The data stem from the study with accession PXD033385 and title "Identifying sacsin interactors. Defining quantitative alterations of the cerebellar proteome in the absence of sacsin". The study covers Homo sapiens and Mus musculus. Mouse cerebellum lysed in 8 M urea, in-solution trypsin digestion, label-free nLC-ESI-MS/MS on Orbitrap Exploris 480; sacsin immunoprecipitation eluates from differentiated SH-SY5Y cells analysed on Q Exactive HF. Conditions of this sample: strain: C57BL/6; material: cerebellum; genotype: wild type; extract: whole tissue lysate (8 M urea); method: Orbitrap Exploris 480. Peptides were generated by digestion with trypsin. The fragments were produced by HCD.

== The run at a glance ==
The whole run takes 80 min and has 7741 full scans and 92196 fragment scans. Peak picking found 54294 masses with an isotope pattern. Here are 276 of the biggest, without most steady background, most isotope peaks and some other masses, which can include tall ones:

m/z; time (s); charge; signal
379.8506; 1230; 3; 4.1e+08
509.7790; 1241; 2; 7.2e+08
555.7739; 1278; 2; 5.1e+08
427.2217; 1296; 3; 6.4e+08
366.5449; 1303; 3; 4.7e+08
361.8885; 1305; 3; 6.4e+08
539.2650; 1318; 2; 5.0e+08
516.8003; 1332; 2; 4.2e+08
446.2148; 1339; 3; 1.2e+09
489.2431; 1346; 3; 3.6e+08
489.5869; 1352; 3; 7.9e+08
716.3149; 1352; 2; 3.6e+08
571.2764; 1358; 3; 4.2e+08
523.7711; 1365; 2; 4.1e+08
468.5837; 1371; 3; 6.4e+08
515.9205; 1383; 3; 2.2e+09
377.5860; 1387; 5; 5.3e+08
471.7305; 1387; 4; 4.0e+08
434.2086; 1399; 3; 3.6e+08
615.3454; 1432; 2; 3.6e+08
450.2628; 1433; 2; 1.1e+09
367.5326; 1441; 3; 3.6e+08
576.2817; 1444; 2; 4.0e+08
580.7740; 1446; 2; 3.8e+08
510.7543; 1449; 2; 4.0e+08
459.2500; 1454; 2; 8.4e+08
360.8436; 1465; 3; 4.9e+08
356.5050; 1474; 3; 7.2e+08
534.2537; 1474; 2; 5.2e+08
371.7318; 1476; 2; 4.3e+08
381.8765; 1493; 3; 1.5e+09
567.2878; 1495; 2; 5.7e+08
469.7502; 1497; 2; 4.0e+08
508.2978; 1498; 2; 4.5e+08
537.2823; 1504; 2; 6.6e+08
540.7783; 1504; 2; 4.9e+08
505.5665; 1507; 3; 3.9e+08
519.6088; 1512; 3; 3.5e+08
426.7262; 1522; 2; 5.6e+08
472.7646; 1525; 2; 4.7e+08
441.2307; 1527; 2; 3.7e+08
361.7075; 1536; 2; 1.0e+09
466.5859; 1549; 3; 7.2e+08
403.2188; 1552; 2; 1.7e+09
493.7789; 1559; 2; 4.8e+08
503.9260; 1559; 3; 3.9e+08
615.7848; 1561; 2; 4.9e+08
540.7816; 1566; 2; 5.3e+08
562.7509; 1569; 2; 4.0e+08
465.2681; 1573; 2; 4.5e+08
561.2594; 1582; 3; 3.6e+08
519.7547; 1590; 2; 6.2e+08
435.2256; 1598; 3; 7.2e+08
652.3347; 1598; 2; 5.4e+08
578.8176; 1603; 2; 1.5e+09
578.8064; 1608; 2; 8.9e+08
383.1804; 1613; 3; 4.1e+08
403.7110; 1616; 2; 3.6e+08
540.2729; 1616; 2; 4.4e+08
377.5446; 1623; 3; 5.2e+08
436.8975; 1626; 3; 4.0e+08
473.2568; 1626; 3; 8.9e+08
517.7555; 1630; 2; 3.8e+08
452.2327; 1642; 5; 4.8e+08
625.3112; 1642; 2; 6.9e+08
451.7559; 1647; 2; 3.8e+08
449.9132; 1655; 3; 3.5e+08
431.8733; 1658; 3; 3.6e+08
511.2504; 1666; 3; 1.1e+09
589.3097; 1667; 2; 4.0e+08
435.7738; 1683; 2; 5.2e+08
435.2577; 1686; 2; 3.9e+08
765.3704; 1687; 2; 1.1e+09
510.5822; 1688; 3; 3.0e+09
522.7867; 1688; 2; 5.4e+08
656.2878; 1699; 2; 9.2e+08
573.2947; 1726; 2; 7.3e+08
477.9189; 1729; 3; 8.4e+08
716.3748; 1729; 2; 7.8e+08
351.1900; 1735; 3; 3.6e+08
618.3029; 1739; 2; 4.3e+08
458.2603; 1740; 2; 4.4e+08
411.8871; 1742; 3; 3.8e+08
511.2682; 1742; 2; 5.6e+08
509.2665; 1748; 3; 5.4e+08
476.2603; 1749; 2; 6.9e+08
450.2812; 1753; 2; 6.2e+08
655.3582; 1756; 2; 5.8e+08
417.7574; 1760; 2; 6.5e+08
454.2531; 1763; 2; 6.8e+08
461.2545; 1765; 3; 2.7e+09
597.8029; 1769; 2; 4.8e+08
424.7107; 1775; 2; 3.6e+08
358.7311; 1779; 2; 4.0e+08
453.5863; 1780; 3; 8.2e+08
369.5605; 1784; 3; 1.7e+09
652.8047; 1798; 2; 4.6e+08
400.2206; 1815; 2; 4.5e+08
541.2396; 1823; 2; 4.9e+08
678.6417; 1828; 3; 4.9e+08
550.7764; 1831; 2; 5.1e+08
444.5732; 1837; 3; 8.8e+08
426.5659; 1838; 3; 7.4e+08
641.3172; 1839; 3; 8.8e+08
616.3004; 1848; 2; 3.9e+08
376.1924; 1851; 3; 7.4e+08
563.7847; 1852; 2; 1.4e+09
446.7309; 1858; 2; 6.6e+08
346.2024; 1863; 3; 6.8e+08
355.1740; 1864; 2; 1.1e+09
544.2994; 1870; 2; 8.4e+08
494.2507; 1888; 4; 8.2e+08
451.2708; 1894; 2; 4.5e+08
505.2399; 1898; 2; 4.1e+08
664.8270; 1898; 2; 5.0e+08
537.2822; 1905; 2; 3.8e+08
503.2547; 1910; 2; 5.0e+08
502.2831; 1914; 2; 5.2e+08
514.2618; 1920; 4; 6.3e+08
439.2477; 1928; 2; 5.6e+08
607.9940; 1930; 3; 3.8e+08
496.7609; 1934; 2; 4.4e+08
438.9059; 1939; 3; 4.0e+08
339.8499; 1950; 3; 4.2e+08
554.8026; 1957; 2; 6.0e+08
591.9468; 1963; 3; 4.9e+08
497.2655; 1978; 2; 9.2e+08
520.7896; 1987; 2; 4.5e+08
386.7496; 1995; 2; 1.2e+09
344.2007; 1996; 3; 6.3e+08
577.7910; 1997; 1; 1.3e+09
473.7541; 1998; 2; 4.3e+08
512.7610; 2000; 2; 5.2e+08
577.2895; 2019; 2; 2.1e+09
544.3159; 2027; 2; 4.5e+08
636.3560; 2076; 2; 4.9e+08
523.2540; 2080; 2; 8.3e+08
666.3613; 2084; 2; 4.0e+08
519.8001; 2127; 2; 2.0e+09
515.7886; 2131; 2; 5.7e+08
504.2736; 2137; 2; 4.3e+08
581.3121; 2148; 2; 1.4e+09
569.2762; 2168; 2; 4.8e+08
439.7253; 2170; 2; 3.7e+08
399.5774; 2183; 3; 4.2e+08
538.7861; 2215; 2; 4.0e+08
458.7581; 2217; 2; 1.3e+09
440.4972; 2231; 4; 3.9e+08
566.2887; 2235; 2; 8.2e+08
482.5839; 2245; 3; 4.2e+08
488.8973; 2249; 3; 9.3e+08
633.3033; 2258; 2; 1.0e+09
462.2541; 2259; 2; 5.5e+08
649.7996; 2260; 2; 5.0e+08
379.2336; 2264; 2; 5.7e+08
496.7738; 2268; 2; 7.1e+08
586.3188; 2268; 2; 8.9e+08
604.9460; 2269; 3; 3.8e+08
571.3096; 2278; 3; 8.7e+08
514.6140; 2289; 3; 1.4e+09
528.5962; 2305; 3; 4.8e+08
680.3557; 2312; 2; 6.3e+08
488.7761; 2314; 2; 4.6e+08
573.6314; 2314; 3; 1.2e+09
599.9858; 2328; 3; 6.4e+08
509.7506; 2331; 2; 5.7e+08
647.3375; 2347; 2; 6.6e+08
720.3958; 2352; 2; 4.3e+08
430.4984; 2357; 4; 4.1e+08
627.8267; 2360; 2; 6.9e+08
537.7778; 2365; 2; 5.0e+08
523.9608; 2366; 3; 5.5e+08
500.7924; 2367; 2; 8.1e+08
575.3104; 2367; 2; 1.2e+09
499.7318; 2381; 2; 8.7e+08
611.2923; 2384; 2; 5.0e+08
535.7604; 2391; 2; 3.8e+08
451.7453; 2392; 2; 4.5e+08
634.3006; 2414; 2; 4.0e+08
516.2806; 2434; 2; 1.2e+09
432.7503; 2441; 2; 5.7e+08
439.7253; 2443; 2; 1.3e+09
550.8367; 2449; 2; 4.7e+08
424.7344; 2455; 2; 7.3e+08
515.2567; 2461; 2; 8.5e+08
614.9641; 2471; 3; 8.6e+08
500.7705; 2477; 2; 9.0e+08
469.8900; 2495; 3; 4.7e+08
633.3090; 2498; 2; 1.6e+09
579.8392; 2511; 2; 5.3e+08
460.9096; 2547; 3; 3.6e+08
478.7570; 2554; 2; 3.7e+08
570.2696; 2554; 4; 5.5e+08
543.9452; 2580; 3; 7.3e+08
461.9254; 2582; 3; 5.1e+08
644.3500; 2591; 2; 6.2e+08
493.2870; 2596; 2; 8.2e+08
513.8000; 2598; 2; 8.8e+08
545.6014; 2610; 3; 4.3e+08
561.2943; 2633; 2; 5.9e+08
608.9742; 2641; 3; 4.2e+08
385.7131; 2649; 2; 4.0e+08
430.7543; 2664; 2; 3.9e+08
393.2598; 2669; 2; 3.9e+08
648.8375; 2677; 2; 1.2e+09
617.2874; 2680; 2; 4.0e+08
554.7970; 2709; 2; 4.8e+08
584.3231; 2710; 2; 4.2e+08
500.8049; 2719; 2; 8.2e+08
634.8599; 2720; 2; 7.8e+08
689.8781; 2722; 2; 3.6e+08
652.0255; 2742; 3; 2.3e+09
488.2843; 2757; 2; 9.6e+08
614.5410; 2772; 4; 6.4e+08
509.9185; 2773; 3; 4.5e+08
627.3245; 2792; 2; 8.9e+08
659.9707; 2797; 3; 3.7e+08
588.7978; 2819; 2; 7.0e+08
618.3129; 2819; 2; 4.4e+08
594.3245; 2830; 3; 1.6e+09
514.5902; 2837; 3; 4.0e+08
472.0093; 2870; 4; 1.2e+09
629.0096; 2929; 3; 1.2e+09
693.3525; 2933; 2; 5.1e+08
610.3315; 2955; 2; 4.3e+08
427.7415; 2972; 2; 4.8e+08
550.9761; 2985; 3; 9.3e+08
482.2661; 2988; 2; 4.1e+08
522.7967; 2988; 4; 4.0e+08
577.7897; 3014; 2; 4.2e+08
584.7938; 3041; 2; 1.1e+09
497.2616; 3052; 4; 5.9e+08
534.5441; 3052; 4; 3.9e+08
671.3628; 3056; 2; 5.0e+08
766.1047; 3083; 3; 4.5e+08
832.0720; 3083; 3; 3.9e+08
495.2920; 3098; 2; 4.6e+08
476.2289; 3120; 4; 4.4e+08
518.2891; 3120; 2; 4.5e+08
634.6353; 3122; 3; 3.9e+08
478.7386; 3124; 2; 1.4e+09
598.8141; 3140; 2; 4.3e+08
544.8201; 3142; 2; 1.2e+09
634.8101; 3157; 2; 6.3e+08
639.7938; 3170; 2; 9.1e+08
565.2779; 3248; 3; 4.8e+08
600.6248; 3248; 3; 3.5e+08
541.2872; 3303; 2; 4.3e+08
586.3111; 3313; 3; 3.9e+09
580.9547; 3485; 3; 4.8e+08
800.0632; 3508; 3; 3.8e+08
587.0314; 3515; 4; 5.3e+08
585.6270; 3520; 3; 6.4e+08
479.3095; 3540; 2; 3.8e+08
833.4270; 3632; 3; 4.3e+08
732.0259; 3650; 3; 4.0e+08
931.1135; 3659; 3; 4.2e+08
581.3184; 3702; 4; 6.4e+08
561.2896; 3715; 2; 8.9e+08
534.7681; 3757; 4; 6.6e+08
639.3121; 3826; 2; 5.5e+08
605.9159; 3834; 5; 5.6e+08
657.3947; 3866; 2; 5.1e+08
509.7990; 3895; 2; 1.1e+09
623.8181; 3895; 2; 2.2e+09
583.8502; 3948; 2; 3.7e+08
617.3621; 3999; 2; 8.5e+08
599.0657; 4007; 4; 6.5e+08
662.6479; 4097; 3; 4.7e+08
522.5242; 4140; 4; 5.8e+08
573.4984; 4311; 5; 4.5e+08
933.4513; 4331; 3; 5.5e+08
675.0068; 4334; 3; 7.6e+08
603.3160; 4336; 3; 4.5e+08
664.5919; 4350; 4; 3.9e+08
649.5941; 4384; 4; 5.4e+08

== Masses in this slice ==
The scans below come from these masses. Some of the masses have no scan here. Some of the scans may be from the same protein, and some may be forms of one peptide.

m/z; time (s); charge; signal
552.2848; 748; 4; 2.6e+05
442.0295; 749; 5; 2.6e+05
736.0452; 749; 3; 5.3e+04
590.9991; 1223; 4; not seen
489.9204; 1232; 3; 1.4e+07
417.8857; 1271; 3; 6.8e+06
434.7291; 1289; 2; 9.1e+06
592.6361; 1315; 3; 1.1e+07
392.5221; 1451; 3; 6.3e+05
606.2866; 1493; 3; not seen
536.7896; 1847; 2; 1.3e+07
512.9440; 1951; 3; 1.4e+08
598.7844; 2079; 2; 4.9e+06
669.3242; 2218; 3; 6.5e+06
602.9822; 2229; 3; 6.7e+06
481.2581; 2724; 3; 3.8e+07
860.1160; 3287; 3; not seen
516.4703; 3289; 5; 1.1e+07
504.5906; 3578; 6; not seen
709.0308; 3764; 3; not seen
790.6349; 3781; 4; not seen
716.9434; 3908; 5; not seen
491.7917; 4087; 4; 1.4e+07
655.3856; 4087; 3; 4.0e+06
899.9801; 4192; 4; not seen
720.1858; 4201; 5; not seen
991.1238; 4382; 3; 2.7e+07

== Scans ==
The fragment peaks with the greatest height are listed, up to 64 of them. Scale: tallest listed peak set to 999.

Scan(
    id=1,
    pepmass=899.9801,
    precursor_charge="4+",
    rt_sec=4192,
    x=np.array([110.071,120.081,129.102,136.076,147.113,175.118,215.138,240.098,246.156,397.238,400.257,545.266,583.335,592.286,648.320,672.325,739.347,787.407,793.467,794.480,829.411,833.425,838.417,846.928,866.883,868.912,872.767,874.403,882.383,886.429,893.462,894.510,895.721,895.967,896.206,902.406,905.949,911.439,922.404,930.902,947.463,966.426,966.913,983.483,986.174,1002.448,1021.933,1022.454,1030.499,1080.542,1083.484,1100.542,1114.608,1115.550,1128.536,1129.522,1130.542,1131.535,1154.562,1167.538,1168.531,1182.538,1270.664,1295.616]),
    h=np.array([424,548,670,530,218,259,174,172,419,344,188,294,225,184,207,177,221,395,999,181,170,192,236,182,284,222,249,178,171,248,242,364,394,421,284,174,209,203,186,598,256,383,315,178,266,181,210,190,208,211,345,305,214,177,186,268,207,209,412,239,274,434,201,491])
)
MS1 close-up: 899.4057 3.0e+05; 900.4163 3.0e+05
Likeliest peptide: LGKTEIVQLLLQHMAHPDAATTNGYTPLHISAR
Confidence in the match: 0.90
Peak assignments:
| m/z | ion |
|---|---|
| 175.118 | y1 |
| 246.156 | y2 |
| 583.335 | y5 |
| 793.467 | y7 |
| 397.238 | y7(2+) |
| 894.510 | y8 |
| 1114.608 | y10 |
| 400.257 | b4 |
| 1270.664 | b24(2+) |
| 895.721 | precursor-NH3(4+) |
| 110.071 | imm(H) |
| 136.076 | imm(Y) |
| 895.967 | precursor-NH3(4+) M+1 |
Looks chimeric with: FLSEHPGGEEVLLEQAGADATESFEDVGHSPDAR [z=4] - y5 545.266, y7 739.347, y8 838.417, b11 1182.538

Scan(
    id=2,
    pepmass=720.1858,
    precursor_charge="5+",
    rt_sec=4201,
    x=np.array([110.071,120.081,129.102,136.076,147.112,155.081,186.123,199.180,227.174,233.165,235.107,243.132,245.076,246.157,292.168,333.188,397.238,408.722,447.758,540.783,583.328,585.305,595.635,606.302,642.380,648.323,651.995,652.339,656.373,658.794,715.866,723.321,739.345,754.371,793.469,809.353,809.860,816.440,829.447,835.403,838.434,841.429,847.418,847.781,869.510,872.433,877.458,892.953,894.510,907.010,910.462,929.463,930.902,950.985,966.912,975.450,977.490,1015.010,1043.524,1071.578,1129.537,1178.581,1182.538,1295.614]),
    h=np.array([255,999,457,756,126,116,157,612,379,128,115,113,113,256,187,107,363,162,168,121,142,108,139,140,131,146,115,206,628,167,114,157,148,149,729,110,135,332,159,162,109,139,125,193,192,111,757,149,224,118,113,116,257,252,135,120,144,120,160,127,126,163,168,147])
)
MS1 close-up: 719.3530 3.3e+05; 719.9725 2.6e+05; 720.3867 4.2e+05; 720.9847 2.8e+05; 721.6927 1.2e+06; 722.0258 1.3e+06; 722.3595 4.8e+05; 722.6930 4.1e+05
Same neutral mass as scan 1, in a different charge state and at about the same time. Recurring here: that scan's y2, y5, y7, y7(2+) and y8.
Likeliest peptide: LGKTEIVQLLLQHMAHPDAATTNGYTPLHISAR
Confidence in the match: 0.90
Peak assignments:
| m/z | ion |
|---|---|
| 246.157 | y2 |
| 333.188 | y3 |
| 583.328 | y5 |
| 292.168 | y5(2+) |
| 793.469 | y7 |
| 397.238 | y7(2+) |
| 894.510 | y8 |
| 447.758 | y8(2+) |
| 715.866 | y13(2+) |
| 892.953 | y17(2+) |
| 595.635 | y17(3+) |
| 754.371 | y21(3+) |
| 872.433 | y24(3+) |
| 642.380 | b6 |
| 869.510 | b8 |
| 907.010 | b16(2+) |
| 606.302 | y11-NH3(2+) |
| 835.403 | y16-H2O(2+) |
| 110.071 | imm(H) |
| 136.076 | imm(Y) |

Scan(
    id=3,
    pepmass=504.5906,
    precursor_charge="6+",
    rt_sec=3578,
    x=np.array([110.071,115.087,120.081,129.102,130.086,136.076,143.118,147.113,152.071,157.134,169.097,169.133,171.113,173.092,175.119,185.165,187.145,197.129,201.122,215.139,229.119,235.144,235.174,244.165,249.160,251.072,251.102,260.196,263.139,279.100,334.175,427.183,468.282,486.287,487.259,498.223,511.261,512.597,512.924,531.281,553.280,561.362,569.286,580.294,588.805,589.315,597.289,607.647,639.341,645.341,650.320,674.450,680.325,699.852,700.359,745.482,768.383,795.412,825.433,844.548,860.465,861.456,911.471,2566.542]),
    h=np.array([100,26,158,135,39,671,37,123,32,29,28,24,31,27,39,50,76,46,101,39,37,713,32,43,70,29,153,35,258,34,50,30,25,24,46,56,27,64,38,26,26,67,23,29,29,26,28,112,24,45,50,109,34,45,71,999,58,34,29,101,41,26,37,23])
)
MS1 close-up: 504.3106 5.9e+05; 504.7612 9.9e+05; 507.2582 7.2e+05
Likeliest peptide: APVDDVTLDYLTALHVAAHC(cam)GHYRVTK
Confidence in the match: 0.90
Peak assignments:
| m/z | ion |
|---|---|
| 147.113 | y1 |
| 860.465 | y7 |
| 650.320 | y11(2+) |
| 699.852 | y12(2+) |
| 768.383 | y13(2+) |
| 512.597 | y13(3+) |
| 607.647 | y16(3+) |
| 645.341 | y17(3+) |
| 169.097 | b2 |
| 498.223 | b5 |
| 597.289 | b6 |
| 129.102 | y1-H2O |
| 130.086 | y1-NH3 |
| 680.325 | b7-H2O |
| 427.183 | internal PVDD |
| 110.071 | imm(H) |
| 136.076 | imm(Y) |
| 700.359 | y12(2+) M+1 |
Looks chimeric with: YVALTSLLK [z=2] - y2 260.196, b2 263.139, b3 334.175, y5 561.362, y7 745.482, y8 844.548

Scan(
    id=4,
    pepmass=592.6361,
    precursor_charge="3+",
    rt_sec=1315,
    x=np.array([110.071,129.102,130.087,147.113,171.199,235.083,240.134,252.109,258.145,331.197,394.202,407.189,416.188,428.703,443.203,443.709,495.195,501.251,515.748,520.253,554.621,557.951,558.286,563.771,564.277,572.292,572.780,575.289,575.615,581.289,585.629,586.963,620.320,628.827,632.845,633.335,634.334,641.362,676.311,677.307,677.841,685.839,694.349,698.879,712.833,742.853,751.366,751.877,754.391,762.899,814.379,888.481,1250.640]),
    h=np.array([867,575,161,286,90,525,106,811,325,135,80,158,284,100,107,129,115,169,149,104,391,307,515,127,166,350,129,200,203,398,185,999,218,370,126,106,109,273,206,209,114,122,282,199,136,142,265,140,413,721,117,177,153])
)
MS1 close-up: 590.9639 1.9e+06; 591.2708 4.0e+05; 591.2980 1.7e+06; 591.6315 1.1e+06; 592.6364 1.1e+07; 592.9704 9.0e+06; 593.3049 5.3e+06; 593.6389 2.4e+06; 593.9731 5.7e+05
Likeliest peptide: NHQDLHRELLMNQK
Confidence in the match: 0.99
Peak assignments:
| m/z | ion |
|---|---|
| 147.113 | y1 |
| 520.253 | y4 |
| 633.335 | y5 |
| 641.362 | y10(2+) |
| 698.879 | y11(2+) |
| 762.899 | y12(2+) |
| 554.621 | y13(3+) |
| 252.109 | b2 |
| 495.195 | b4 |
| 515.748 | b8(2+) |
| 572.292 | b9(2+) |
| 628.827 | b10(2+) |
| 694.349 | b11(2+) |
| 751.366 | b12(2+) |
| 129.102 | y1-H2O |
| 130.087 | y1-NH3 |
| 258.145 | y2-NH3 |
| 632.845 | y10-NH3(2+) |
| 754.391 | y12-NH3(2+) |
| 235.083 | b2-NH3 |
| 563.771 | b9-NH3(2+) |
| 620.320 | b10-NH3(2+) |
| 685.839 | b11-NH3(2+) |
| 742.853 | b12-NH3(2+) |
| 586.963 | precursor-NH3(3+) |
| 110.071 | imm(H) |
| 564.277 | b9-NH3(2+) M+1 |

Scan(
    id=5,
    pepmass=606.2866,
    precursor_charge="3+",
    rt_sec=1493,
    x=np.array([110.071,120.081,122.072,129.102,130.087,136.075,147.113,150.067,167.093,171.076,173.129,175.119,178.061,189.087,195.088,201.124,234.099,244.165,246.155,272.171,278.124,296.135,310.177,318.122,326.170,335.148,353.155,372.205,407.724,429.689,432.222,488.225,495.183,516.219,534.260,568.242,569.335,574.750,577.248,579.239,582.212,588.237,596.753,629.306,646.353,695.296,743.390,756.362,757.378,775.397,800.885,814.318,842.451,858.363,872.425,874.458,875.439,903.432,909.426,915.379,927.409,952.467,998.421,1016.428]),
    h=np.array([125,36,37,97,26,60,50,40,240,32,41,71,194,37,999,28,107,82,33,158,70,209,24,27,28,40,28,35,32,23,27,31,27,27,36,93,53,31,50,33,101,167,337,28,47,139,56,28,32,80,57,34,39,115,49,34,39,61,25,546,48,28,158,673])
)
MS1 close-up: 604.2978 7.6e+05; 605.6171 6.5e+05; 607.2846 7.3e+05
Likeliest peptide: ESPC(cam)RDSLESSPVEPK
Confidence in the match: 0.90
Peak assignments:
| m/z | ion |
|---|---|
| 147.113 | y1 |
| 244.165 | y2 |
| 569.335 | y5 |
| 743.390 | y7 |
| 372.205 | y7(2+) |
| 872.425 | y8 |
| 800.885 | y14(2+) |
| 534.260 | y14(3+) |
| 129.102 | y1-H2O |
| 130.087 | y1-NH3 |
| 814.318 | b7-H2O |
| 927.409 | b8-H2O |
| 189.087 | a2 |

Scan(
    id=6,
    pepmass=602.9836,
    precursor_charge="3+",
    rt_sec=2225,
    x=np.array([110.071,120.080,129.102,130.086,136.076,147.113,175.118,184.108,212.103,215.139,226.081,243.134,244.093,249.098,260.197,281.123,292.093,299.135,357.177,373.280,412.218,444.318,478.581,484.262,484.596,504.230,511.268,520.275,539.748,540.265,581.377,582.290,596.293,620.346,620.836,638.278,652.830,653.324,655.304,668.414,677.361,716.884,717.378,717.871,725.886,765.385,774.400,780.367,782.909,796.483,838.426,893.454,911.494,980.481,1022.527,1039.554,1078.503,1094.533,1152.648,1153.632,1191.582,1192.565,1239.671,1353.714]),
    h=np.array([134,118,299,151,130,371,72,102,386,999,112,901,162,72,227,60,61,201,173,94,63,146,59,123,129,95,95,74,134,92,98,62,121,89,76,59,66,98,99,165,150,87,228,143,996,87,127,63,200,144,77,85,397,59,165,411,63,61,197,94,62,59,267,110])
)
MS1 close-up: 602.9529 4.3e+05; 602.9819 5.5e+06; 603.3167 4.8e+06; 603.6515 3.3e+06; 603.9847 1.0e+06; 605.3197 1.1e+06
Likeliest peptide: IENPNSLQDQSHALLK
Confidence in the match: 0.99
Peak assignments:
| m/z | ion |
|---|---|
| 147.113 | y1 |
| 260.197 | y2 |
| 373.280 | y3 |
| 444.318 | y4 |
| 581.377 | y5 |
| 668.414 | y6 |
| 911.494 | y8 |
| 1039.554 | y9 |
| 1152.648 | y10 |
| 1239.671 | y11 |
| 1353.714 | y12 |
| 677.361 | y12(2+) |
| 725.886 | y13(2+) |
| 484.262 | y13(3+) |
| 782.909 | y14(2+) |
| 243.134 | b2 |
| 357.177 | b3 |
| 655.304 | b6 |
| 129.102 | y1-H2O |
| 130.086 | y1-NH3 |
| 1022.527 | y9-NH3 |
| 716.884 | y13-H2O(2+) |
| 717.378 | y13-NH3(2+) |
| 774.400 | y14-NH3(2+) |
| 838.426 | y15-H2O(2+) |
| 638.278 | b6-NH3 |
| 215.139 | a2 |
| 184.108 | internal NP-CO |
| 212.103 | internal NP |
| 226.081 | internal EN-H2O |
| 244.093 | internal EN |
| 281.123 | internal PNS-H2O |
| 299.135 | internal PNS |
| 412.218 | internal PNSL |
| 110.071 | imm(H) |
| 484.596 | y13(3+) M+1 |

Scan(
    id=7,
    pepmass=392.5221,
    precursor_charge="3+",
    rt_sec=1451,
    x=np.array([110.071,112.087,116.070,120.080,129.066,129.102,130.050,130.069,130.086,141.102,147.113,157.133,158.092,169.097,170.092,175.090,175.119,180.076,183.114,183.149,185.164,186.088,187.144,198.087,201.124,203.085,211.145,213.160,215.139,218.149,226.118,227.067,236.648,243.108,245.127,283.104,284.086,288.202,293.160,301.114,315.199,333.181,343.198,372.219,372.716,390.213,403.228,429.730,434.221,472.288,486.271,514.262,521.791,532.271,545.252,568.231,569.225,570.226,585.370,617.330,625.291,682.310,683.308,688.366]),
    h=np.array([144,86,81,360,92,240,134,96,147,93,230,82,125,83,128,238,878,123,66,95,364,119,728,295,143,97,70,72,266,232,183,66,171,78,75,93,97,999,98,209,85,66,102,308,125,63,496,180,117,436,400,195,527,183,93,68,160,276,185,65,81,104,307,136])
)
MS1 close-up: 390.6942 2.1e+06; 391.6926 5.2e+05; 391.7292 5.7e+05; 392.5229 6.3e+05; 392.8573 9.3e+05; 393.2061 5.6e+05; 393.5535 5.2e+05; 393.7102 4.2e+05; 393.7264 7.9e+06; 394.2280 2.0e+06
Likeliest peptide: TIQGDEEDLR
Confidence in the match: 0.99
Peak assignments:
| m/z | ion |
|---|---|
| 175.119 | y1 |
| 288.202 | y2 |
| 403.228 | y3 |
| 532.271 | y4 |
| 215.139 | b2 |
| 343.198 | b3 |
| 158.092 | y1-NH3 |
| 514.262 | y4-H2O |
| 187.144 | a2 |
| 315.199 | a3 |
| 301.114 | internal QGD |
| 112.087 | imm(R-NH3) |

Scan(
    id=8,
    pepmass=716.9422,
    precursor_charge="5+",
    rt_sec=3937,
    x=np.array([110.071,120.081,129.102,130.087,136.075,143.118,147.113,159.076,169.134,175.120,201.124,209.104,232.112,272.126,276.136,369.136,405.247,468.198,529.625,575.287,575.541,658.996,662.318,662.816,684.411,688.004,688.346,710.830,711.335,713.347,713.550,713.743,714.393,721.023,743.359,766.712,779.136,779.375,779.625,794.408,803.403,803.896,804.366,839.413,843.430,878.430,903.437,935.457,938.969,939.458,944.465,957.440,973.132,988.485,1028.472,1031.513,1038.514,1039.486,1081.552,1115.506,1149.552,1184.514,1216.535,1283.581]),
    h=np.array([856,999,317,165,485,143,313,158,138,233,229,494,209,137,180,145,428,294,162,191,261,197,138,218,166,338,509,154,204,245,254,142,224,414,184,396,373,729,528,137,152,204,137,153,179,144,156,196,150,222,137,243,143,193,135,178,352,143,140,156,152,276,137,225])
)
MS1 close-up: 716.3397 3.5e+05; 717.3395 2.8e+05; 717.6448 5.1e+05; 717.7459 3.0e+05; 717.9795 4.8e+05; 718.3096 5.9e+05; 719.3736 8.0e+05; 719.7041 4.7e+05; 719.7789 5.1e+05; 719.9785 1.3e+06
Likeliest peptide: HAC(cam)VPVDFEEVHVSSNADEEDIRN(deam)AIMAIRR
Confidence in the match: 0.65
Alternatives: HAC(cam)VPVDFEEVHVSSN(deam)ADEEDIRNAIMAIRR (confidence 0.10)
Peak assignments (first sequence):
| m/z | ion |
|---|---|
| 175.120 | y1 |
| 794.408 | y13(2+) |
| 944.465 | y16(2+) |
| 658.996 | y17(3+) |
| 1031.513 | y18(2+) |
| 688.004 | y18(3+) |
| 721.023 | y19(3+) |
| 1149.552 | y20(2+) |
| 766.712 | y20(3+) |
| 973.132 | y25(3+) |
| 1038.514 | y27(3+) |
| 209.104 | b2 |
| 369.136 | b3 |
| 468.198 | b4 |
| 1184.514 | b10 |
| 1283.581 | b11 |
| 710.830 | b12(2+) |
| 843.430 | y14-NH3(2+) |
| 878.430 | y15-H2O(2+) |
| 935.457 | y16-H2O(2+) |
| 713.347 | precursor-H2O(5+) |
| 713.550 | precursor-NH3(5+) |
| 110.071 | imm(H) |
| 120.081 | imm(F) |
| 711.335 | b12(2+) M+1 |

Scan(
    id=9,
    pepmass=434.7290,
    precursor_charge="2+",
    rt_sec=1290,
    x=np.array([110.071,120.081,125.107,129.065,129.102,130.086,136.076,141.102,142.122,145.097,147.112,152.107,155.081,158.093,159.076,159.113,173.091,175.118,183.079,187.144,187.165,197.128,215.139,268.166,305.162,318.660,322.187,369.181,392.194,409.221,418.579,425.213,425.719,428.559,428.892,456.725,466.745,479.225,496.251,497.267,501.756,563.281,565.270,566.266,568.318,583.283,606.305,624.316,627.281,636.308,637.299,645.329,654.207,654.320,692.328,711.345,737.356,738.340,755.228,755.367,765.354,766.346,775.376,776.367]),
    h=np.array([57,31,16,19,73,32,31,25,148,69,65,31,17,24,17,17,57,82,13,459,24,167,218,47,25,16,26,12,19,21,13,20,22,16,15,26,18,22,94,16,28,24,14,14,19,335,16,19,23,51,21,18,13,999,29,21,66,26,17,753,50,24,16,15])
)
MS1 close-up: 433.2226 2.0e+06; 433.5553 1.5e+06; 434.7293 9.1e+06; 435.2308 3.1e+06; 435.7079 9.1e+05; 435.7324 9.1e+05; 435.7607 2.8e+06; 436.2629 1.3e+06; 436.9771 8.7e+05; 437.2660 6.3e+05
Likeliest peptide: ITASSSFR
Confidence in the match: 0.99
Peak assignments:
| m/z | ion |
|---|---|
| 175.118 | y1 |
| 322.187 | y2 |
| 409.221 | y3 |
| 496.251 | y4 |
| 583.283 | y5 |
| 654.320 | y6 |
| 755.367 | y7 |
| 215.139 | b2 |
| 158.093 | y1-NH3 |
| 305.162 | y2-NH3 |
| 392.194 | y3-NH3 |
| 479.225 | y4-NH3 |
| 565.270 | y5-H2O |
| 636.308 | y6-H2O |
| 637.299 | y6-NH3 |
| 318.660 | y6-H2O(2+) |
| 737.356 | y7-H2O |
| 738.340 | y7-NH3 |
| 369.181 | y7-H2O(2+) |
| 197.128 | b2-H2O |
| 268.166 | b3-H2O |
| 187.144 | a2 |
| 145.097 | internal TA-CO |
| 155.081 | internal TA-H2O |
| 159.076 | internal AS |
| 173.091 | internal TA |
| 120.081 | imm(F) |

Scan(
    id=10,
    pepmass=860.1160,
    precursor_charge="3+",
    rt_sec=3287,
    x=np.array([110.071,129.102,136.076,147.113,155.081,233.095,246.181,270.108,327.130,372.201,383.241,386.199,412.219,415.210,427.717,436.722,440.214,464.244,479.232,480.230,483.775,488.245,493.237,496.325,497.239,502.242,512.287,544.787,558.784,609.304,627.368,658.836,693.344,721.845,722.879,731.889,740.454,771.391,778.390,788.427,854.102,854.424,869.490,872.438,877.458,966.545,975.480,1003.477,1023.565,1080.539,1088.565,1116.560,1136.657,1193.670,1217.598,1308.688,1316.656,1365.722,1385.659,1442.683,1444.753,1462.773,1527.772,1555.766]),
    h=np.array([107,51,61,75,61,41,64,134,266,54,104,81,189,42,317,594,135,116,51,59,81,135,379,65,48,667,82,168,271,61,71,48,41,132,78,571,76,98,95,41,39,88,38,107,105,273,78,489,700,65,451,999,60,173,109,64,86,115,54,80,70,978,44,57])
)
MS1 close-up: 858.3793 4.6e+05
Likeliest peptide: YGGRHTVTMIPGDGIGPELMLHVK
Confidence in the match: 0.99
Peak assignments:
| m/z | ion |
|---|---|
| 147.113 | y1 |
| 246.181 | y2 |
| 383.241 | y3 |
| 496.325 | y4 |
| 627.368 | y5 |
| 740.454 | y6 |
| 869.490 | y7 |
| 966.545 | y8 |
| 483.775 | y8(2+) |
| 1023.565 | y9 |
| 512.287 | y9(2+) |
| 1136.657 | y10 |
| 1193.670 | y11 |
| 1308.688 | y12 |
| 1365.722 | y13 |
| 1462.773 | y14 |
| 731.889 | y14(2+) |
| 788.427 | y15(2+) |
| 771.391 | b7 |
| 386.199 | b7(2+) |
| 872.438 | b8 |
| 436.722 | b8(2+) |
| 1003.477 | b9 |
| 502.242 | b9(2+) |
| 1116.560 | b10 |
| 558.784 | b10(2+) |
| 1385.659 | b13 |
| 1442.683 | b14 |
| 721.845 | b14(2+) |
| 1555.766 | b15 |
| 778.390 | b15(2+) |
| 129.102 | y1-H2O |
| 1444.753 | y14-H2O |
| 722.879 | y14-H2O(2+) |
| 427.717 | b8-H2O(2+) |
| 493.237 | b9-H2O(2+) |
| 975.480 | a9 |
| 1088.565 | a10 |
| 1527.772 | a15 |
| 854.102 | precursor-H2O(3+) |
| 155.081 | internal PG |
| 233.095 | internal TM |
| 270.108 | internal PGD |
| 327.130 | internal PGDG |
| 440.214 | internal PGDGI |
| 497.239 | internal PGDGIG |
| 110.071 | imm(H) |
| 136.076 | imm(Y) |

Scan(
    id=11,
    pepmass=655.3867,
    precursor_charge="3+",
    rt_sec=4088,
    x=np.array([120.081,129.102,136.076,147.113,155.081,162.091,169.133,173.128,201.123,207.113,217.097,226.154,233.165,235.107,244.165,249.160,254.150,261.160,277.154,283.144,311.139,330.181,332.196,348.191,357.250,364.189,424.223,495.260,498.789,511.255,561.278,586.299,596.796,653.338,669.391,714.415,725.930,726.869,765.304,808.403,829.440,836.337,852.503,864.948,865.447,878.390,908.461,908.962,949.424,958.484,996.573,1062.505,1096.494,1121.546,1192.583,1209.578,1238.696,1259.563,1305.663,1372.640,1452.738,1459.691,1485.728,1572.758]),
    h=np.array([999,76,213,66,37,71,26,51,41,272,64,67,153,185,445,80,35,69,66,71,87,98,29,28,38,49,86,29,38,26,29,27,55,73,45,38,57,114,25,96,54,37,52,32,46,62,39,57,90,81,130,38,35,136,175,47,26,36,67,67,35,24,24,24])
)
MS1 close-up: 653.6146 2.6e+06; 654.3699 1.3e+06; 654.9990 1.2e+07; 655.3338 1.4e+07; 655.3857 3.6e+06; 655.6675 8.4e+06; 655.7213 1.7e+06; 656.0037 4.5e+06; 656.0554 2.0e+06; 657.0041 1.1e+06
Likeliest peptide: FLGPVIVEIPHFAALRGK
Confidence in the match: 0.90
Peak assignments:
| m/z | ion |
|---|---|
| 147.113 | y1 |
| 996.573 | y9 |
| 498.789 | y9(2+) |
| 1238.696 | y11 |
| 669.391 | y12(2+) |
| 725.930 | y13(2+) |
| 852.503 | y16(2+) |
| 261.160 | b2 |
| 129.102 | y1-H2O |
| 233.165 | a2 |
| 254.150 | internal GPV |
| 120.081 | imm(F) |
Looks chimeric with: FSLYFLAYEDKNDIPK [z=3] - b2 235.107, y2 244.165, b3 348.191, y3 357.250, b4 511.255, y6 714.415, y7 829.440, y8 958.484, y9 1121.546, y10 1192.583, y11 1305.663, y12 1452.738

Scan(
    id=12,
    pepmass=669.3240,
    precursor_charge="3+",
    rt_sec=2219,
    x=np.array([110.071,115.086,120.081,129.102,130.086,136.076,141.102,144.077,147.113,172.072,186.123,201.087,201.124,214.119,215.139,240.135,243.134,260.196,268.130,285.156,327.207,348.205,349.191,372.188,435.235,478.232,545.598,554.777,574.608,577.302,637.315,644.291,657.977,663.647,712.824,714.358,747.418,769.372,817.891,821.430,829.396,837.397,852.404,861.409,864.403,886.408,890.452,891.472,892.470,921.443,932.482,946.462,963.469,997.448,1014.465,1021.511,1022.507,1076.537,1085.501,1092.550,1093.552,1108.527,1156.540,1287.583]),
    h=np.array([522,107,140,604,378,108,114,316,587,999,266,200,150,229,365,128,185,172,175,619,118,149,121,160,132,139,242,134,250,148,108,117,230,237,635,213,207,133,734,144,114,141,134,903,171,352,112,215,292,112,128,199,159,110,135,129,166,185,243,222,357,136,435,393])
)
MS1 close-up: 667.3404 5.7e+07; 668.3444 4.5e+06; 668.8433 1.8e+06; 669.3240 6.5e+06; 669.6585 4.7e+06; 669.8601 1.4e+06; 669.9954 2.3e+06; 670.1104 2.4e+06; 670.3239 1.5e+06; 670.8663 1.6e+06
Likeliest peptide: NGLSPLHMAAQGDHVECVK
Confidence in the match: 0.99
Peak assignments:
| m/z | ion |
|---|---|
| 147.113 | y1 |
| 349.191 | y3 |
| 478.232 | y4 |
| 577.302 | y5 |
| 714.358 | y6 |
| 829.396 | y7 |
| 886.408 | y8 |
| 1014.465 | y9 |
| 1085.501 | y10 |
| 1156.540 | y11 |
| 1287.583 | y12 |
| 644.291 | y12(2+) |
| 712.824 | y13(2+) |
| 769.372 | y14(2+) |
| 817.891 | y15(2+) |
| 861.409 | y16(2+) |
| 574.608 | y16(3+) |
| 946.462 | y18(2+) |
| 172.072 | b2 |
| 285.156 | b3 |
| 372.188 | b4 |
| 129.102 | y1-H2O |
| 130.086 | y1-NH3 |
| 997.448 | y9-NH3 |
| 852.404 | y16-H2O(2+) |
| 268.130 | b3-NH3 |
| 144.077 | a2 |
| 663.647 | precursor-NH3(3+) |
| 201.124 | internal LS |
| 348.205 | internal PLH |
| 435.235 | internal SPLH |
| 110.071 | imm(H) |

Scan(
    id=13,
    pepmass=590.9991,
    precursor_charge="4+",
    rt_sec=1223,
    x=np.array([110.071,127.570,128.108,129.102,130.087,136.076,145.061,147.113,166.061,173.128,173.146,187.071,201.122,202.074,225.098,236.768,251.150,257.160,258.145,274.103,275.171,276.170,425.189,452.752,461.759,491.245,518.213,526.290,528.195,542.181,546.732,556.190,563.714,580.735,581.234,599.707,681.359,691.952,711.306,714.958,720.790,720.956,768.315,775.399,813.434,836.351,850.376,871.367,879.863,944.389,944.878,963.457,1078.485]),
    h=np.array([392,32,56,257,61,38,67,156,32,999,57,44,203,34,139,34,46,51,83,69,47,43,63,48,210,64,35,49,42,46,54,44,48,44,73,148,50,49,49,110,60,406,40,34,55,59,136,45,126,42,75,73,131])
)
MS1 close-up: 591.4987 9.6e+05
Likeliest peptide: TVSGEESHCESHDLETESEQK
Confidence in the match: 0.99
Peak assignments:
| m/z | ion |
|---|---|
| 147.113 | y1 |
| 275.171 | y2 |
| 491.245 | y4 |
| 850.376 | y7 |
| 963.457 | y8 |
| 1078.485 | y9 |
| 836.351 | y14(2+) |
| 879.863 | y15(2+) |
| 944.389 | y16(2+) |
| 691.952 | y18(3+) |
| 720.956 | y19(3+) |
| 201.122 | b2 |
| 581.234 | b16(3+) |
| 129.102 | y1-H2O |
| 130.087 | y1-NH3 |
| 257.160 | y2-H2O |
| 258.145 | y2-NH3 |
| 173.128 | a2 |
| 145.061 | internal SG |
| 187.071 | internal GE |
| 225.098 | internal SH |
| 274.103 | internal SGE |
| 110.071 | imm(H) |

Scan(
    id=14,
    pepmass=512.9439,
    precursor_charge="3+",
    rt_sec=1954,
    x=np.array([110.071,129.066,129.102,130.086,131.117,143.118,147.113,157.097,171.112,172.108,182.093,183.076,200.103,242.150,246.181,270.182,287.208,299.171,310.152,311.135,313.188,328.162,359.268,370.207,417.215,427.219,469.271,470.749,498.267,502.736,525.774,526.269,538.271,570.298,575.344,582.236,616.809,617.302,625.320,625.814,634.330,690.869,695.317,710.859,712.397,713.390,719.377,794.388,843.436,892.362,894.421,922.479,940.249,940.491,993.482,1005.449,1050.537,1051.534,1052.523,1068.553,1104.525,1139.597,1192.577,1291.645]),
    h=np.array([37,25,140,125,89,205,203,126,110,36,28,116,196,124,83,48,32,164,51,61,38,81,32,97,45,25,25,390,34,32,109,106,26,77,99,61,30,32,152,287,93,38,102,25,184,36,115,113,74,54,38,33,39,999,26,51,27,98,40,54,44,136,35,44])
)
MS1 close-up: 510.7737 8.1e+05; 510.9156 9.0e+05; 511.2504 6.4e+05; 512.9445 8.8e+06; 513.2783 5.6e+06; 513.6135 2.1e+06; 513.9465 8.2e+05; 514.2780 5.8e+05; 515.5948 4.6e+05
Likeliest peptide: VGLQAQPMHSELVK
Confidence in the match: 0.99
Peak assignments:
| m/z | ion |
|---|---|
| 147.113 | y1 |
| 246.181 | y2 |
| 359.268 | y3 |
| 575.344 | y5 |
| 712.397 | y6 |
| 843.436 | y7 |
| 940.491 | y8 |
| 470.749 | y8(2+) |
| 1068.553 | y9 |
| 1139.597 | y10 |
| 570.298 | y10(2+) |
| 634.330 | y11(2+) |
| 690.869 | y12(2+) |
| 719.377 | y13(2+) |
| 157.097 | b2 |
| 270.182 | b3 |
| 469.271 | b5 |
| 1291.645 | b12 |
| 130.086 | y1-NH3 |
| 922.479 | y8-H2O |
| 1050.537 | y9-H2O |
| 1051.534 | y9-NH3 |
| 525.774 | y9-H2O(2+) |
| 526.269 | y9-NH3(2+) |
| 625.320 | y11-H2O(2+) |
| 625.814 | y11-NH3(2+) |
| 710.859 | y13-NH3(2+) |
| 129.102 | a2 |
| 143.118 | internal GL-CO |
| 171.112 | internal GL |
| 172.108 | internal QA-CO |
| 200.103 | internal QA |
| 242.150 | internal LQ |
| 299.171 | internal GLQ |
| 313.188 | internal LQA |
| 328.162 | internal QAQ |
| 370.207 | internal GLQA |
| 582.236 | internal PMHSE |
| 695.317 | internal PMHSEL |
| 110.071 | imm(H) |

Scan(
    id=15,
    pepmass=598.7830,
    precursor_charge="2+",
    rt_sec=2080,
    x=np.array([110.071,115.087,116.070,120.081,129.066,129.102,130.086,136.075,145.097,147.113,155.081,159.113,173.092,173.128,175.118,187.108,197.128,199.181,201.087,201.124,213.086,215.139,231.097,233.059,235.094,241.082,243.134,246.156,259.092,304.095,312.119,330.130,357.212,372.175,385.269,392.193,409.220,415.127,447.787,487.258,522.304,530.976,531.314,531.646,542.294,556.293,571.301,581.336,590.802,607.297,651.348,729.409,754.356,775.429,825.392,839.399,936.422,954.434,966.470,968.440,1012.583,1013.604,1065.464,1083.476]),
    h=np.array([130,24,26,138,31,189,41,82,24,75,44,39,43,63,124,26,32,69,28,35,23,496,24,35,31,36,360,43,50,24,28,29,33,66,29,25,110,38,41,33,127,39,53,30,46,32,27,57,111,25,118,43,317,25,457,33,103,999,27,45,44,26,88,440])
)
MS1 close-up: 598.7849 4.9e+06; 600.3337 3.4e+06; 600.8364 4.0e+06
Likeliest peptide: IEEACEIYAR
Confidence in the match: 0.99
Peak assignments:
| m/z | ion |
|---|---|
| 175.118 | y1 |
| 246.156 | y2 |
| 409.220 | y3 |
| 522.304 | y4 |
| 651.348 | y5 |
| 754.356 | y6 |
| 825.392 | y7 |
| 954.434 | y8 |
| 1083.476 | y9 |
| 243.134 | b2 |
| 372.175 | b3 |
| 392.193 | y3-NH3 |
| 936.422 | y8-H2O |
| 1065.464 | y9-H2O |
| 215.139 | a2 |
| 173.092 | internal EA-CO |
| 201.087 | internal EA |
| 231.097 | internal EE-CO |
| 233.059 | internal CE |
| 241.082 | internal EE-H2O |
| 259.092 | internal EE |
| 304.095 | internal EAC |
| 312.119 | internal EEA-H2O |
| 330.130 | internal EEA |
| 136.075 | imm(Y) |

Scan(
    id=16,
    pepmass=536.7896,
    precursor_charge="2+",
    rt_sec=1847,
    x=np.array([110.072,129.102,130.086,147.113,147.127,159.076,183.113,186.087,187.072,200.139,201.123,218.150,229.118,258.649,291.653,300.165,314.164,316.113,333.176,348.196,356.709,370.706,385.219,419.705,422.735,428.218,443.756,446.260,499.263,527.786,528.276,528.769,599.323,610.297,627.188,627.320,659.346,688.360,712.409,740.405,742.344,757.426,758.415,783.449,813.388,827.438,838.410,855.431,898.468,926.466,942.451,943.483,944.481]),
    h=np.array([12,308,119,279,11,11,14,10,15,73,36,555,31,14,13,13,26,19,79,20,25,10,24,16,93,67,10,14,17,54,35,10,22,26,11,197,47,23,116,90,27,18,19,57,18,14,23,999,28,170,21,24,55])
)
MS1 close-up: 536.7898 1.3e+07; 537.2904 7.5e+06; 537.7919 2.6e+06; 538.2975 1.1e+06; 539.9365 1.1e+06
Likeliest peptide: LDRGGQIDAK
Confidence in the match: 0.99
Peak assignments:
| m/z | ion |
|---|---|
| 147.113 | y1 |
| 218.150 | y2 |
| 333.176 | y3 |
| 446.260 | y4 |
| 688.360 | y7 |
| 422.735 | y8(2+) |
| 229.118 | b2 |
| 385.219 | b3 |
| 499.263 | b5 |
| 627.320 | b6 |
| 314.164 | b6(2+) |
| 740.405 | b7 |
| 370.706 | b7(2+) |
| 855.431 | b8 |
| 428.218 | b8(2+) |
| 926.466 | b9 |
| 129.102 | y1-H2O |
| 130.086 | y1-NH3 |
| 200.139 | y2-H2O |
| 827.438 | y8-NH3 |
| 610.297 | b6-NH3 |
| 838.410 | b8-NH3 |
| 419.705 | b8-NH3(2+) |
| 201.123 | a2 |
| 599.323 | a6 |
| 712.409 | a7 |
| 898.468 | a9 |
| 527.786 | precursor-H2O(2+) |
| 528.276 | precursor-NH3(2+) |
| 159.076 | internal DA-CO |
| 186.087 | internal GQ |
| 187.072 | internal DA |

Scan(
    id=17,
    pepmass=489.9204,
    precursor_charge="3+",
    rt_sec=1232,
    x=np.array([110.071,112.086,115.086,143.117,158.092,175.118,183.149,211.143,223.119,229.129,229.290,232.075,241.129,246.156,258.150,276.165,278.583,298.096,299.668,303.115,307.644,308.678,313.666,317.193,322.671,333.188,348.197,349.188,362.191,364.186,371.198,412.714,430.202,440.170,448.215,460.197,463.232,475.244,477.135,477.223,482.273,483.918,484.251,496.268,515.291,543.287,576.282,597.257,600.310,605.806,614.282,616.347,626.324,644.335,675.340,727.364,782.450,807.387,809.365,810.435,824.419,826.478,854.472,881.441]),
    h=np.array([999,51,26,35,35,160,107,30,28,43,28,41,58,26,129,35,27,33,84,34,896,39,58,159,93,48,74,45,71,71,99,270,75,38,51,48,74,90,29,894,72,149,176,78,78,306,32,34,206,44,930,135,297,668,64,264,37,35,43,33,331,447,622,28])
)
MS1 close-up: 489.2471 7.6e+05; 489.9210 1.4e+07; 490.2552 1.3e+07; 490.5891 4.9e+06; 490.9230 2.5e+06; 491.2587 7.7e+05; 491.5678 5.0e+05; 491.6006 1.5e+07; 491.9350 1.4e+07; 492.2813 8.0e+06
Likeliest peptide: TRDGLTPLHC(cam)AAR
Confidence in the match: 0.99
Peak assignments:
| m/z | ion |
|---|---|
| 175.118 | y1 |
| 246.156 | y2 |
| 317.193 | y3 |
| 477.223 | y4 |
| 614.282 | y5 |
| 307.644 | y5(2+) |
| 727.364 | y6 |
| 364.186 | y6(2+) |
| 824.419 | y7 |
| 412.714 | y7(2+) |
| 463.232 | y8(2+) |
| 605.806 | y11(2+) |
| 430.202 | b4 |
| 543.287 | b5 |
| 644.335 | b6 |
| 322.671 | b6(2+) |
| 371.198 | b7(2+) |
| 854.472 | b8 |
| 496.268 | b9(2+) |
| 576.282 | b10(2+) |
| 158.092 | y1-NH3 |
| 229.129 | y2-NH3 |
| 460.197 | y4-NH3 |
| 597.257 | y5-NH3 |
| 807.387 | y7-NH3 |
| 675.340 | y12-NH3(2+) |
| 241.129 | b2-NH3 |
| 626.324 | b6-H2O |
| 313.666 | b6-H2O(2+) |
| 362.191 | b7-H2O(2+) |
| 515.291 | a5 |
| 826.478 | a8 |
| 483.918 | precursor-H2O(3+) |
| 183.149 | internal PL-CO |
| 211.143 | internal PL |
| 232.075 | internal C(cam)A |
| 298.096 | internal HC(cam) |
| 440.170 | internal HC(cam)AA |
| 110.071 | imm(H) |
| 112.086 | imm(R-NH3) |
| 484.251 | precursor-H2O(3+) M+1 |

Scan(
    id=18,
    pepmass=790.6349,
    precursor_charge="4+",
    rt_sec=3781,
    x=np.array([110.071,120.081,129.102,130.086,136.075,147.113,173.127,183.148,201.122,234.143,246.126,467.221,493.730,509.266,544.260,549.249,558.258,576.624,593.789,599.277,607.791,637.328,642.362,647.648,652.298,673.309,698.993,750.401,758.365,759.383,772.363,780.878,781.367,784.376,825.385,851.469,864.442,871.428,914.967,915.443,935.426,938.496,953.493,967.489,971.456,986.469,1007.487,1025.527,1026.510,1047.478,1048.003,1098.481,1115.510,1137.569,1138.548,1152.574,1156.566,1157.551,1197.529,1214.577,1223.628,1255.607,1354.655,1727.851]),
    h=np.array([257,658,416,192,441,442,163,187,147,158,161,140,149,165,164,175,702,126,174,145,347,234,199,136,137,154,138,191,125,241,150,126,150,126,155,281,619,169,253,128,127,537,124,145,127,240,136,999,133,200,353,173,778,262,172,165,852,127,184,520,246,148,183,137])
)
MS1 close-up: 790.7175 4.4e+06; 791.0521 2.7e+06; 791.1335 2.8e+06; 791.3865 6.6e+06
Likeliest peptide: EGANINAQSQNGFTPLYMAAQENHIDVVK
Confidence in the match: 0.90
Peak assignments:
| m/z | ion |
|---|---|
| 147.113 | y1 |
| 173.127 | y3(2+) |
| 953.493 | y8 |
| 1152.574 | y10 |
| 1223.628 | y11 |
| 1354.655 | y12 |
| 759.383 | y13(2+) |
| 1727.851 | y15 |
| 864.442 | y15(2+) |
| 576.624 | y15(3+) |
| 914.967 | y16(2+) |
| 758.365 | y28(4+) |
| 599.277 | b6 |
| 129.102 | y1-H2O |
| 130.086 | y1-NH3 |
| 467.221 | b5-H2O |
| 652.298 | b7-H2O |
| 110.071 | imm(H) |
| 120.081 | imm(F) |
| 136.075 | imm(Y) |
Looks chimeric with: QRFPLGGDDEVMSSTLQQFSK [z=3] - y2 234.143, y4 509.266, y5 637.328, b9 986.469, y9 1025.527, b10 1115.510, y10 1156.566, b11 1214.577

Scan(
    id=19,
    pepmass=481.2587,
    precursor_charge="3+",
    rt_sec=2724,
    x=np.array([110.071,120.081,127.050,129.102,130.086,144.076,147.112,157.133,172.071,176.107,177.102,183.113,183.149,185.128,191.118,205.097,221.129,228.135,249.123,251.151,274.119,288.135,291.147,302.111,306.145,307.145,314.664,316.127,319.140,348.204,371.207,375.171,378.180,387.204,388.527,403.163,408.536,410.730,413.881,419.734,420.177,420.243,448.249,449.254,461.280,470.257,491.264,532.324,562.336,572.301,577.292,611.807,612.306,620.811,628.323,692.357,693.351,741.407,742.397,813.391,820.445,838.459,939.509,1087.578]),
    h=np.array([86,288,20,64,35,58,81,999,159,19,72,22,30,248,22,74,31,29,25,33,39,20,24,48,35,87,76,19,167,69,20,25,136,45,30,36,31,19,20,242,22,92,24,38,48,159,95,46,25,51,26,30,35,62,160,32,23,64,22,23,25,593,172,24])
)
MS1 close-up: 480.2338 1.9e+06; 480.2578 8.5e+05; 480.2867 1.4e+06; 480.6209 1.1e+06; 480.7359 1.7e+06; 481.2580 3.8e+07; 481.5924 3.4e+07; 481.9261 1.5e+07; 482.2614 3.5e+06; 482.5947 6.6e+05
Likeliest peptide: ALNGFTPLHIAC(cam)K
Confidence in the match: 0.99
Peak assignments:
| m/z | ion |
|---|---|
| 147.112 | y1 |
| 307.145 | y2 |
| 378.180 | y3 |
| 491.264 | y4 |
| 628.323 | y5 |
| 314.664 | y5(2+) |
| 741.407 | y6 |
| 371.207 | y6(2+) |
| 838.459 | y7 |
| 419.734 | y7(2+) |
| 939.509 | y8 |
| 470.257 | y8(2+) |
| 572.301 | y10(2+) |
| 185.128 | b2 |
| 129.102 | y1-H2O |
| 130.086 | y1-NH3 |
| 620.811 | y11-NH3(2+) |
| 157.133 | a2 |
| 144.076 | internal NG-CO |
| 172.071 | internal NG |
| 177.102 | internal GF-CO |
| 205.097 | internal GF |
| 221.129 | internal FT-CO |
| 228.135 | internal LN |
| 249.123 | internal FT |
| 251.151 | internal LH |
| 288.135 | internal GFT-H2O |
| 306.145 | internal GFT |
| 319.140 | internal NGF |
| 348.204 | internal PLH |
| 532.324 | internal PLHIA |
| 692.357 | internal PLHIAC(cam) |
| 110.071 | imm(H) |
| 120.081 | imm(F) |

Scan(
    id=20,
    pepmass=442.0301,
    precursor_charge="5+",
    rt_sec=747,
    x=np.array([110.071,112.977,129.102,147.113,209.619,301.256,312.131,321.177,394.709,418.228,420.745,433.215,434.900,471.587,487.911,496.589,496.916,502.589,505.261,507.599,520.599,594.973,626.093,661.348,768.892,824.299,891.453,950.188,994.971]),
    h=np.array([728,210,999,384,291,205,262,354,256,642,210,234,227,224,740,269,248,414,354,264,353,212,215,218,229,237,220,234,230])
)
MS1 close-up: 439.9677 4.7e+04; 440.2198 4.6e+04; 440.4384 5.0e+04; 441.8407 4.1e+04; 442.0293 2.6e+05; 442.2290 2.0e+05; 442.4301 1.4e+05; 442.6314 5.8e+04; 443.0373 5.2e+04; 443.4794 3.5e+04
Likeliest peptide: HSSLSSSAKPERHTPVSPSSK
Confidence in the match: 0.90
Peak assignments:
| m/z | ion |
|---|---|
| 147.113 | y1 |
| 321.177 | y3 |
| 418.228 | y4 |
| 209.619 | y4(2+) |
| 505.261 | y5 |
| 661.348 | y12(2+) |
| 891.453 | y17(2+) |
| 312.131 | b3 |
| 502.589 | b14(3+) |
| 129.102 | y1-H2O |
| 110.071 | imm(H) |

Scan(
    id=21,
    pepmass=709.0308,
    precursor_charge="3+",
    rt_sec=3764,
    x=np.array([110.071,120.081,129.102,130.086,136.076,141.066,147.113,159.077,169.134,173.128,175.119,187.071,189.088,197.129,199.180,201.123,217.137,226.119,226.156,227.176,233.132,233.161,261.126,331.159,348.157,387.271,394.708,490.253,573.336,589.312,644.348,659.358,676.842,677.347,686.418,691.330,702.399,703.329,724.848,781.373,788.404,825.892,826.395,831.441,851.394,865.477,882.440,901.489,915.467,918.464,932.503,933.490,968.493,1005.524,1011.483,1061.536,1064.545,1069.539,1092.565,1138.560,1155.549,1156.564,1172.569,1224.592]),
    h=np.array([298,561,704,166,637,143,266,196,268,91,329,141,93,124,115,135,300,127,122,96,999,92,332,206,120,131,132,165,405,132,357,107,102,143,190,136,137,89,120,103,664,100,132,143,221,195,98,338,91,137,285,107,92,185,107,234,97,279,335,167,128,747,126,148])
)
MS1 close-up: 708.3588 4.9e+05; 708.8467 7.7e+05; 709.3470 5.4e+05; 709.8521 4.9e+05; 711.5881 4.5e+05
Likeliest peptide: HHISIAEIYETELVDVEK
Confidence in the match: 0.99
Peak assignments:
| m/z | ion |
|---|---|
| 147.113 | y1 |
| 490.253 | y4 |
| 589.312 | y5 |
| 702.399 | y6 |
| 831.441 | y7 |
| 932.503 | y8 |
| 1061.536 | y9 |
| 1224.592 | y10 |
| 659.358 | b6 |
| 788.404 | b7 |
| 394.708 | b7(2+) |
| 901.489 | b8 |
| 1064.545 | b9 |
| 129.102 | y1-H2O |
| 130.086 | y1-NH3 |
| 915.467 | y8-NH3 |
| 724.848 | y12-H2O(2+) |
| 703.329 | b12-H2O(2+) |
| 110.071 | imm(H) |
| 136.076 | imm(Y) |

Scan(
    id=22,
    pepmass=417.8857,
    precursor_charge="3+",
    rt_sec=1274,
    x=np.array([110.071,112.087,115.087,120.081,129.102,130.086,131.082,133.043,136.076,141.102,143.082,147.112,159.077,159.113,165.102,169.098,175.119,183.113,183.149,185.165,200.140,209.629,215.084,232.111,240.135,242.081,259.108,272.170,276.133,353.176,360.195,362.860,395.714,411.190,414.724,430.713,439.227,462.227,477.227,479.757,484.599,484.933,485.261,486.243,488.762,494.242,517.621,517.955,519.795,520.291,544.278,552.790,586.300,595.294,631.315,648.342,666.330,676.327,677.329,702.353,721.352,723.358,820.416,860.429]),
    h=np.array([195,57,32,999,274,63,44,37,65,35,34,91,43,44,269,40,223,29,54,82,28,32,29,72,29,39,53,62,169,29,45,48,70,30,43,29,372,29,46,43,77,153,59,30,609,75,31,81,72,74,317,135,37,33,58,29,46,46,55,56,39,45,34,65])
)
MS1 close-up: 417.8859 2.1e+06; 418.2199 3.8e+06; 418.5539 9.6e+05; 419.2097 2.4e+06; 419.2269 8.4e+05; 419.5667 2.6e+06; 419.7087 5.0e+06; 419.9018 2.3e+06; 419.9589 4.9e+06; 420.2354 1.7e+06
Likeliest peptide: FQVSAATESRR
Confidence in the match: 0.99
Peak assignments:
| m/z | ion |
|---|---|
| 175.119 | y1 |
| 209.629 | y3(2+) |
| 648.342 | y5 |
| 360.195 | y6(2+) |
| 395.714 | y7(2+) |
| 439.227 | y8(2+) |
| 488.762 | y9(2+) |
| 552.790 | y10(2+) |
| 276.133 | b2 |
| 631.315 | y5-NH3 |
| 702.353 | y6-NH3 |
| 860.429 | y8-NH3 |
| 430.713 | y8-NH3(2+) |
| 479.757 | y9-H2O(2+) |
| 544.278 | y10-NH3(2+) |
| 259.108 | b2-NH3 |
| 586.300 | b6-H2O |
| 115.087 | internal AA-CO |
| 131.082 | internal SA-CO |
| 143.082 | internal AA |
| 159.077 | internal SA |
| 112.087 | imm(R-NH3) |
| 120.081 | imm(F) |

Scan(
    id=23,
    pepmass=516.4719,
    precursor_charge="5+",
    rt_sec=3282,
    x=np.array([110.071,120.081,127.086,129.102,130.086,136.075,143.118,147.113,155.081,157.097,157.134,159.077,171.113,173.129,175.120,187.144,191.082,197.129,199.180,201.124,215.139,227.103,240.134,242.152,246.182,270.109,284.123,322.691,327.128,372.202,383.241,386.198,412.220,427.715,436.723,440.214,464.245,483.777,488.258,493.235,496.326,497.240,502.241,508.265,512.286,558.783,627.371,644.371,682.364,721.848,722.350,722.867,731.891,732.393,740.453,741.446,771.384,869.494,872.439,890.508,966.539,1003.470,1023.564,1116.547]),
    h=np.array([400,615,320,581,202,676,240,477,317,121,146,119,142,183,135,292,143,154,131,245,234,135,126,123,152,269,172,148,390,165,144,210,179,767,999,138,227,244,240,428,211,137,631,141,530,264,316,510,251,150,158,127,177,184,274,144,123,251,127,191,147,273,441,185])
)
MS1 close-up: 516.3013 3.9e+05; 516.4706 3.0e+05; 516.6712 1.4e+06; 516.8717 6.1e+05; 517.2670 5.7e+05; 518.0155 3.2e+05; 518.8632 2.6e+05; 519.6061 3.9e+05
The same neutral mass as scan 10, at another charge and at about the same time. Recurring here: scan 10's y5, y6, y7, y8, y8(2+), y9, y9(2+) and y14(2+).
Likeliest peptide: YGGRHTVTMIPGDGIGPELMLHVK
Confidence in the match: 0.99
Peak assignments:
| m/z | ion |
|---|---|
| 147.113 | y1 |
| 246.182 | y2 |
| 383.241 | y3 |
| 496.326 | y4 |
| 627.371 | y5 |
| 740.453 | y6 |
| 869.494 | y7 |
| 966.539 | y8 |
| 483.777 | y8(2+) |
| 1023.564 | y9 |
| 512.286 | y9(2+) |
| 731.891 | y14(2+) |
| 488.258 | y14(3+) |
| 771.384 | b7 |
| 386.198 | b7(2+) |
| 872.439 | b8 |
| 436.723 | b8(2+) |
| 1003.470 | b9 |
| 502.241 | b9(2+) |
| 1116.547 | b10 |
| 558.783 | b10(2+) |
| 721.848 | b14(2+) |
| 129.102 | y1-H2O |
| 130.086 | y1-NH3 |
| 427.715 | b8-H2O(2+) |
| 493.235 | b9-H2O(2+) |
| 127.086 | internal PG-CO |
| 143.118 | internal GI-CO |
| 155.081 | internal PG |
| 171.113 | internal GI |
| 173.129 | internal TV-CO |
| 201.124 | internal TV |
| 227.103 | internal PE |
| 270.109 | internal PGD |
| 284.123 | internal GPE |
| 327.128 | internal PGDG |
| 440.214 | internal PGDGI |
| 110.071 | imm(H) |
| 136.075 | imm(Y) |
| 722.350 | b14(2+) M+1 |
| 732.393 | y14(2+) M+1 |

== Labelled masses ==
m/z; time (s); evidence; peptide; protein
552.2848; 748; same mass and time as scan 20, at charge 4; HSSLSSSAKPERHTPVSPSSK; Ank2
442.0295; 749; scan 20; HSSLSSSAKPERHTPVSPSSK; Ank2
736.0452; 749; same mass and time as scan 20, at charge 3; HSSLSSSAKPERHTPVSPSSK; Ank2
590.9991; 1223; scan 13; TVSGEESHCESHDLETESEQK; Ank2
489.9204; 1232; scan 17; TRDGLTPLHC(cam)AAR; Ank2
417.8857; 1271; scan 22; FQVSAATESRR; Ank2
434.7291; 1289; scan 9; ITASSSFR; Sh3gl1
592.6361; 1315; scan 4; NHQDLHRELLMNQK; Fam107b
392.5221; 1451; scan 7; TIQGDEEDLR; Napa
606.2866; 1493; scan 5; ESPC(cam)RDSLESSPVEPK; Ank2
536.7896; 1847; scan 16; LDRGGQIDAK; Ank2
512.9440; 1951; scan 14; VGLQAQPMHSELVK; Ank2
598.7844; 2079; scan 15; IEEACEIYAR; Napa
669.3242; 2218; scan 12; NGLSPLHMAAQGDHVECVK; Ank2
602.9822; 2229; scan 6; IENPNSLQDQSHALLK; Ank2
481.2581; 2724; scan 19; ALNGFTPLHIAC(cam)K; Ank2 (or a close relative)
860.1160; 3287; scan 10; YGGRHTVTMIPGDGIGPELMLHVK; Idh3g
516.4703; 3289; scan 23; YGGRHTVTMIPGDGIGPELMLHVK; Idh3g
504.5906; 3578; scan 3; APVDDVTLDYLTALHVAAHC(cam)GHYRVTK; Ank2
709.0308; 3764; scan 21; HHISIAEIYETELVDVEK; Napa
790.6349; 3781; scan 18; EGANINAQSQNGFTPLYMAAQENHIDVVK; Ank2
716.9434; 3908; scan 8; HAC(cam)VPVDFEEVHVSSNADEEDIRN(deam)AIMAIRR (uncertain); Idh3g, if the peptide is right
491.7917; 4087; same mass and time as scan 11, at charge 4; FLGPVIVEIPHFAALRGK; Ank2
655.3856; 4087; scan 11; FLGPVIVEIPHFAALRGK; Ank2
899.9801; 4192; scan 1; LGKTEIVQLLLQHMAHPDAATTNGYTPLHISAR; Ank2
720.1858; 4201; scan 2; LGKTEIVQLLLQHMAHPDAATTNGYTPLHISAR; Ank2
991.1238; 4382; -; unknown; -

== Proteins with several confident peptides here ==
- Scans 1, 2, 3, 5, 6, 11, 12, 13, 14, 16, 17, 18, 19, 20 and 22: 14 peptides of Ankyrin-2 (Ank2, Q8C8R3). These scans cover residues 119-147, 286-308, 331-349, 356-382, 395-407, 507-539, 1040-1057, 1161-1174, 1791-1811, 2021-2031, 2421-2436, 2937-2957 and 3556-3571 of its 3898 residues. 1 of the peptides could also come from a close relative.
- Scans 7, 15 and 21: 3 peptides of Alpha-soluble NSF attachment protein (Napa, Q9DB05). These scans cover residues 38-47, 123-140 and 286-295 of its 295 residues.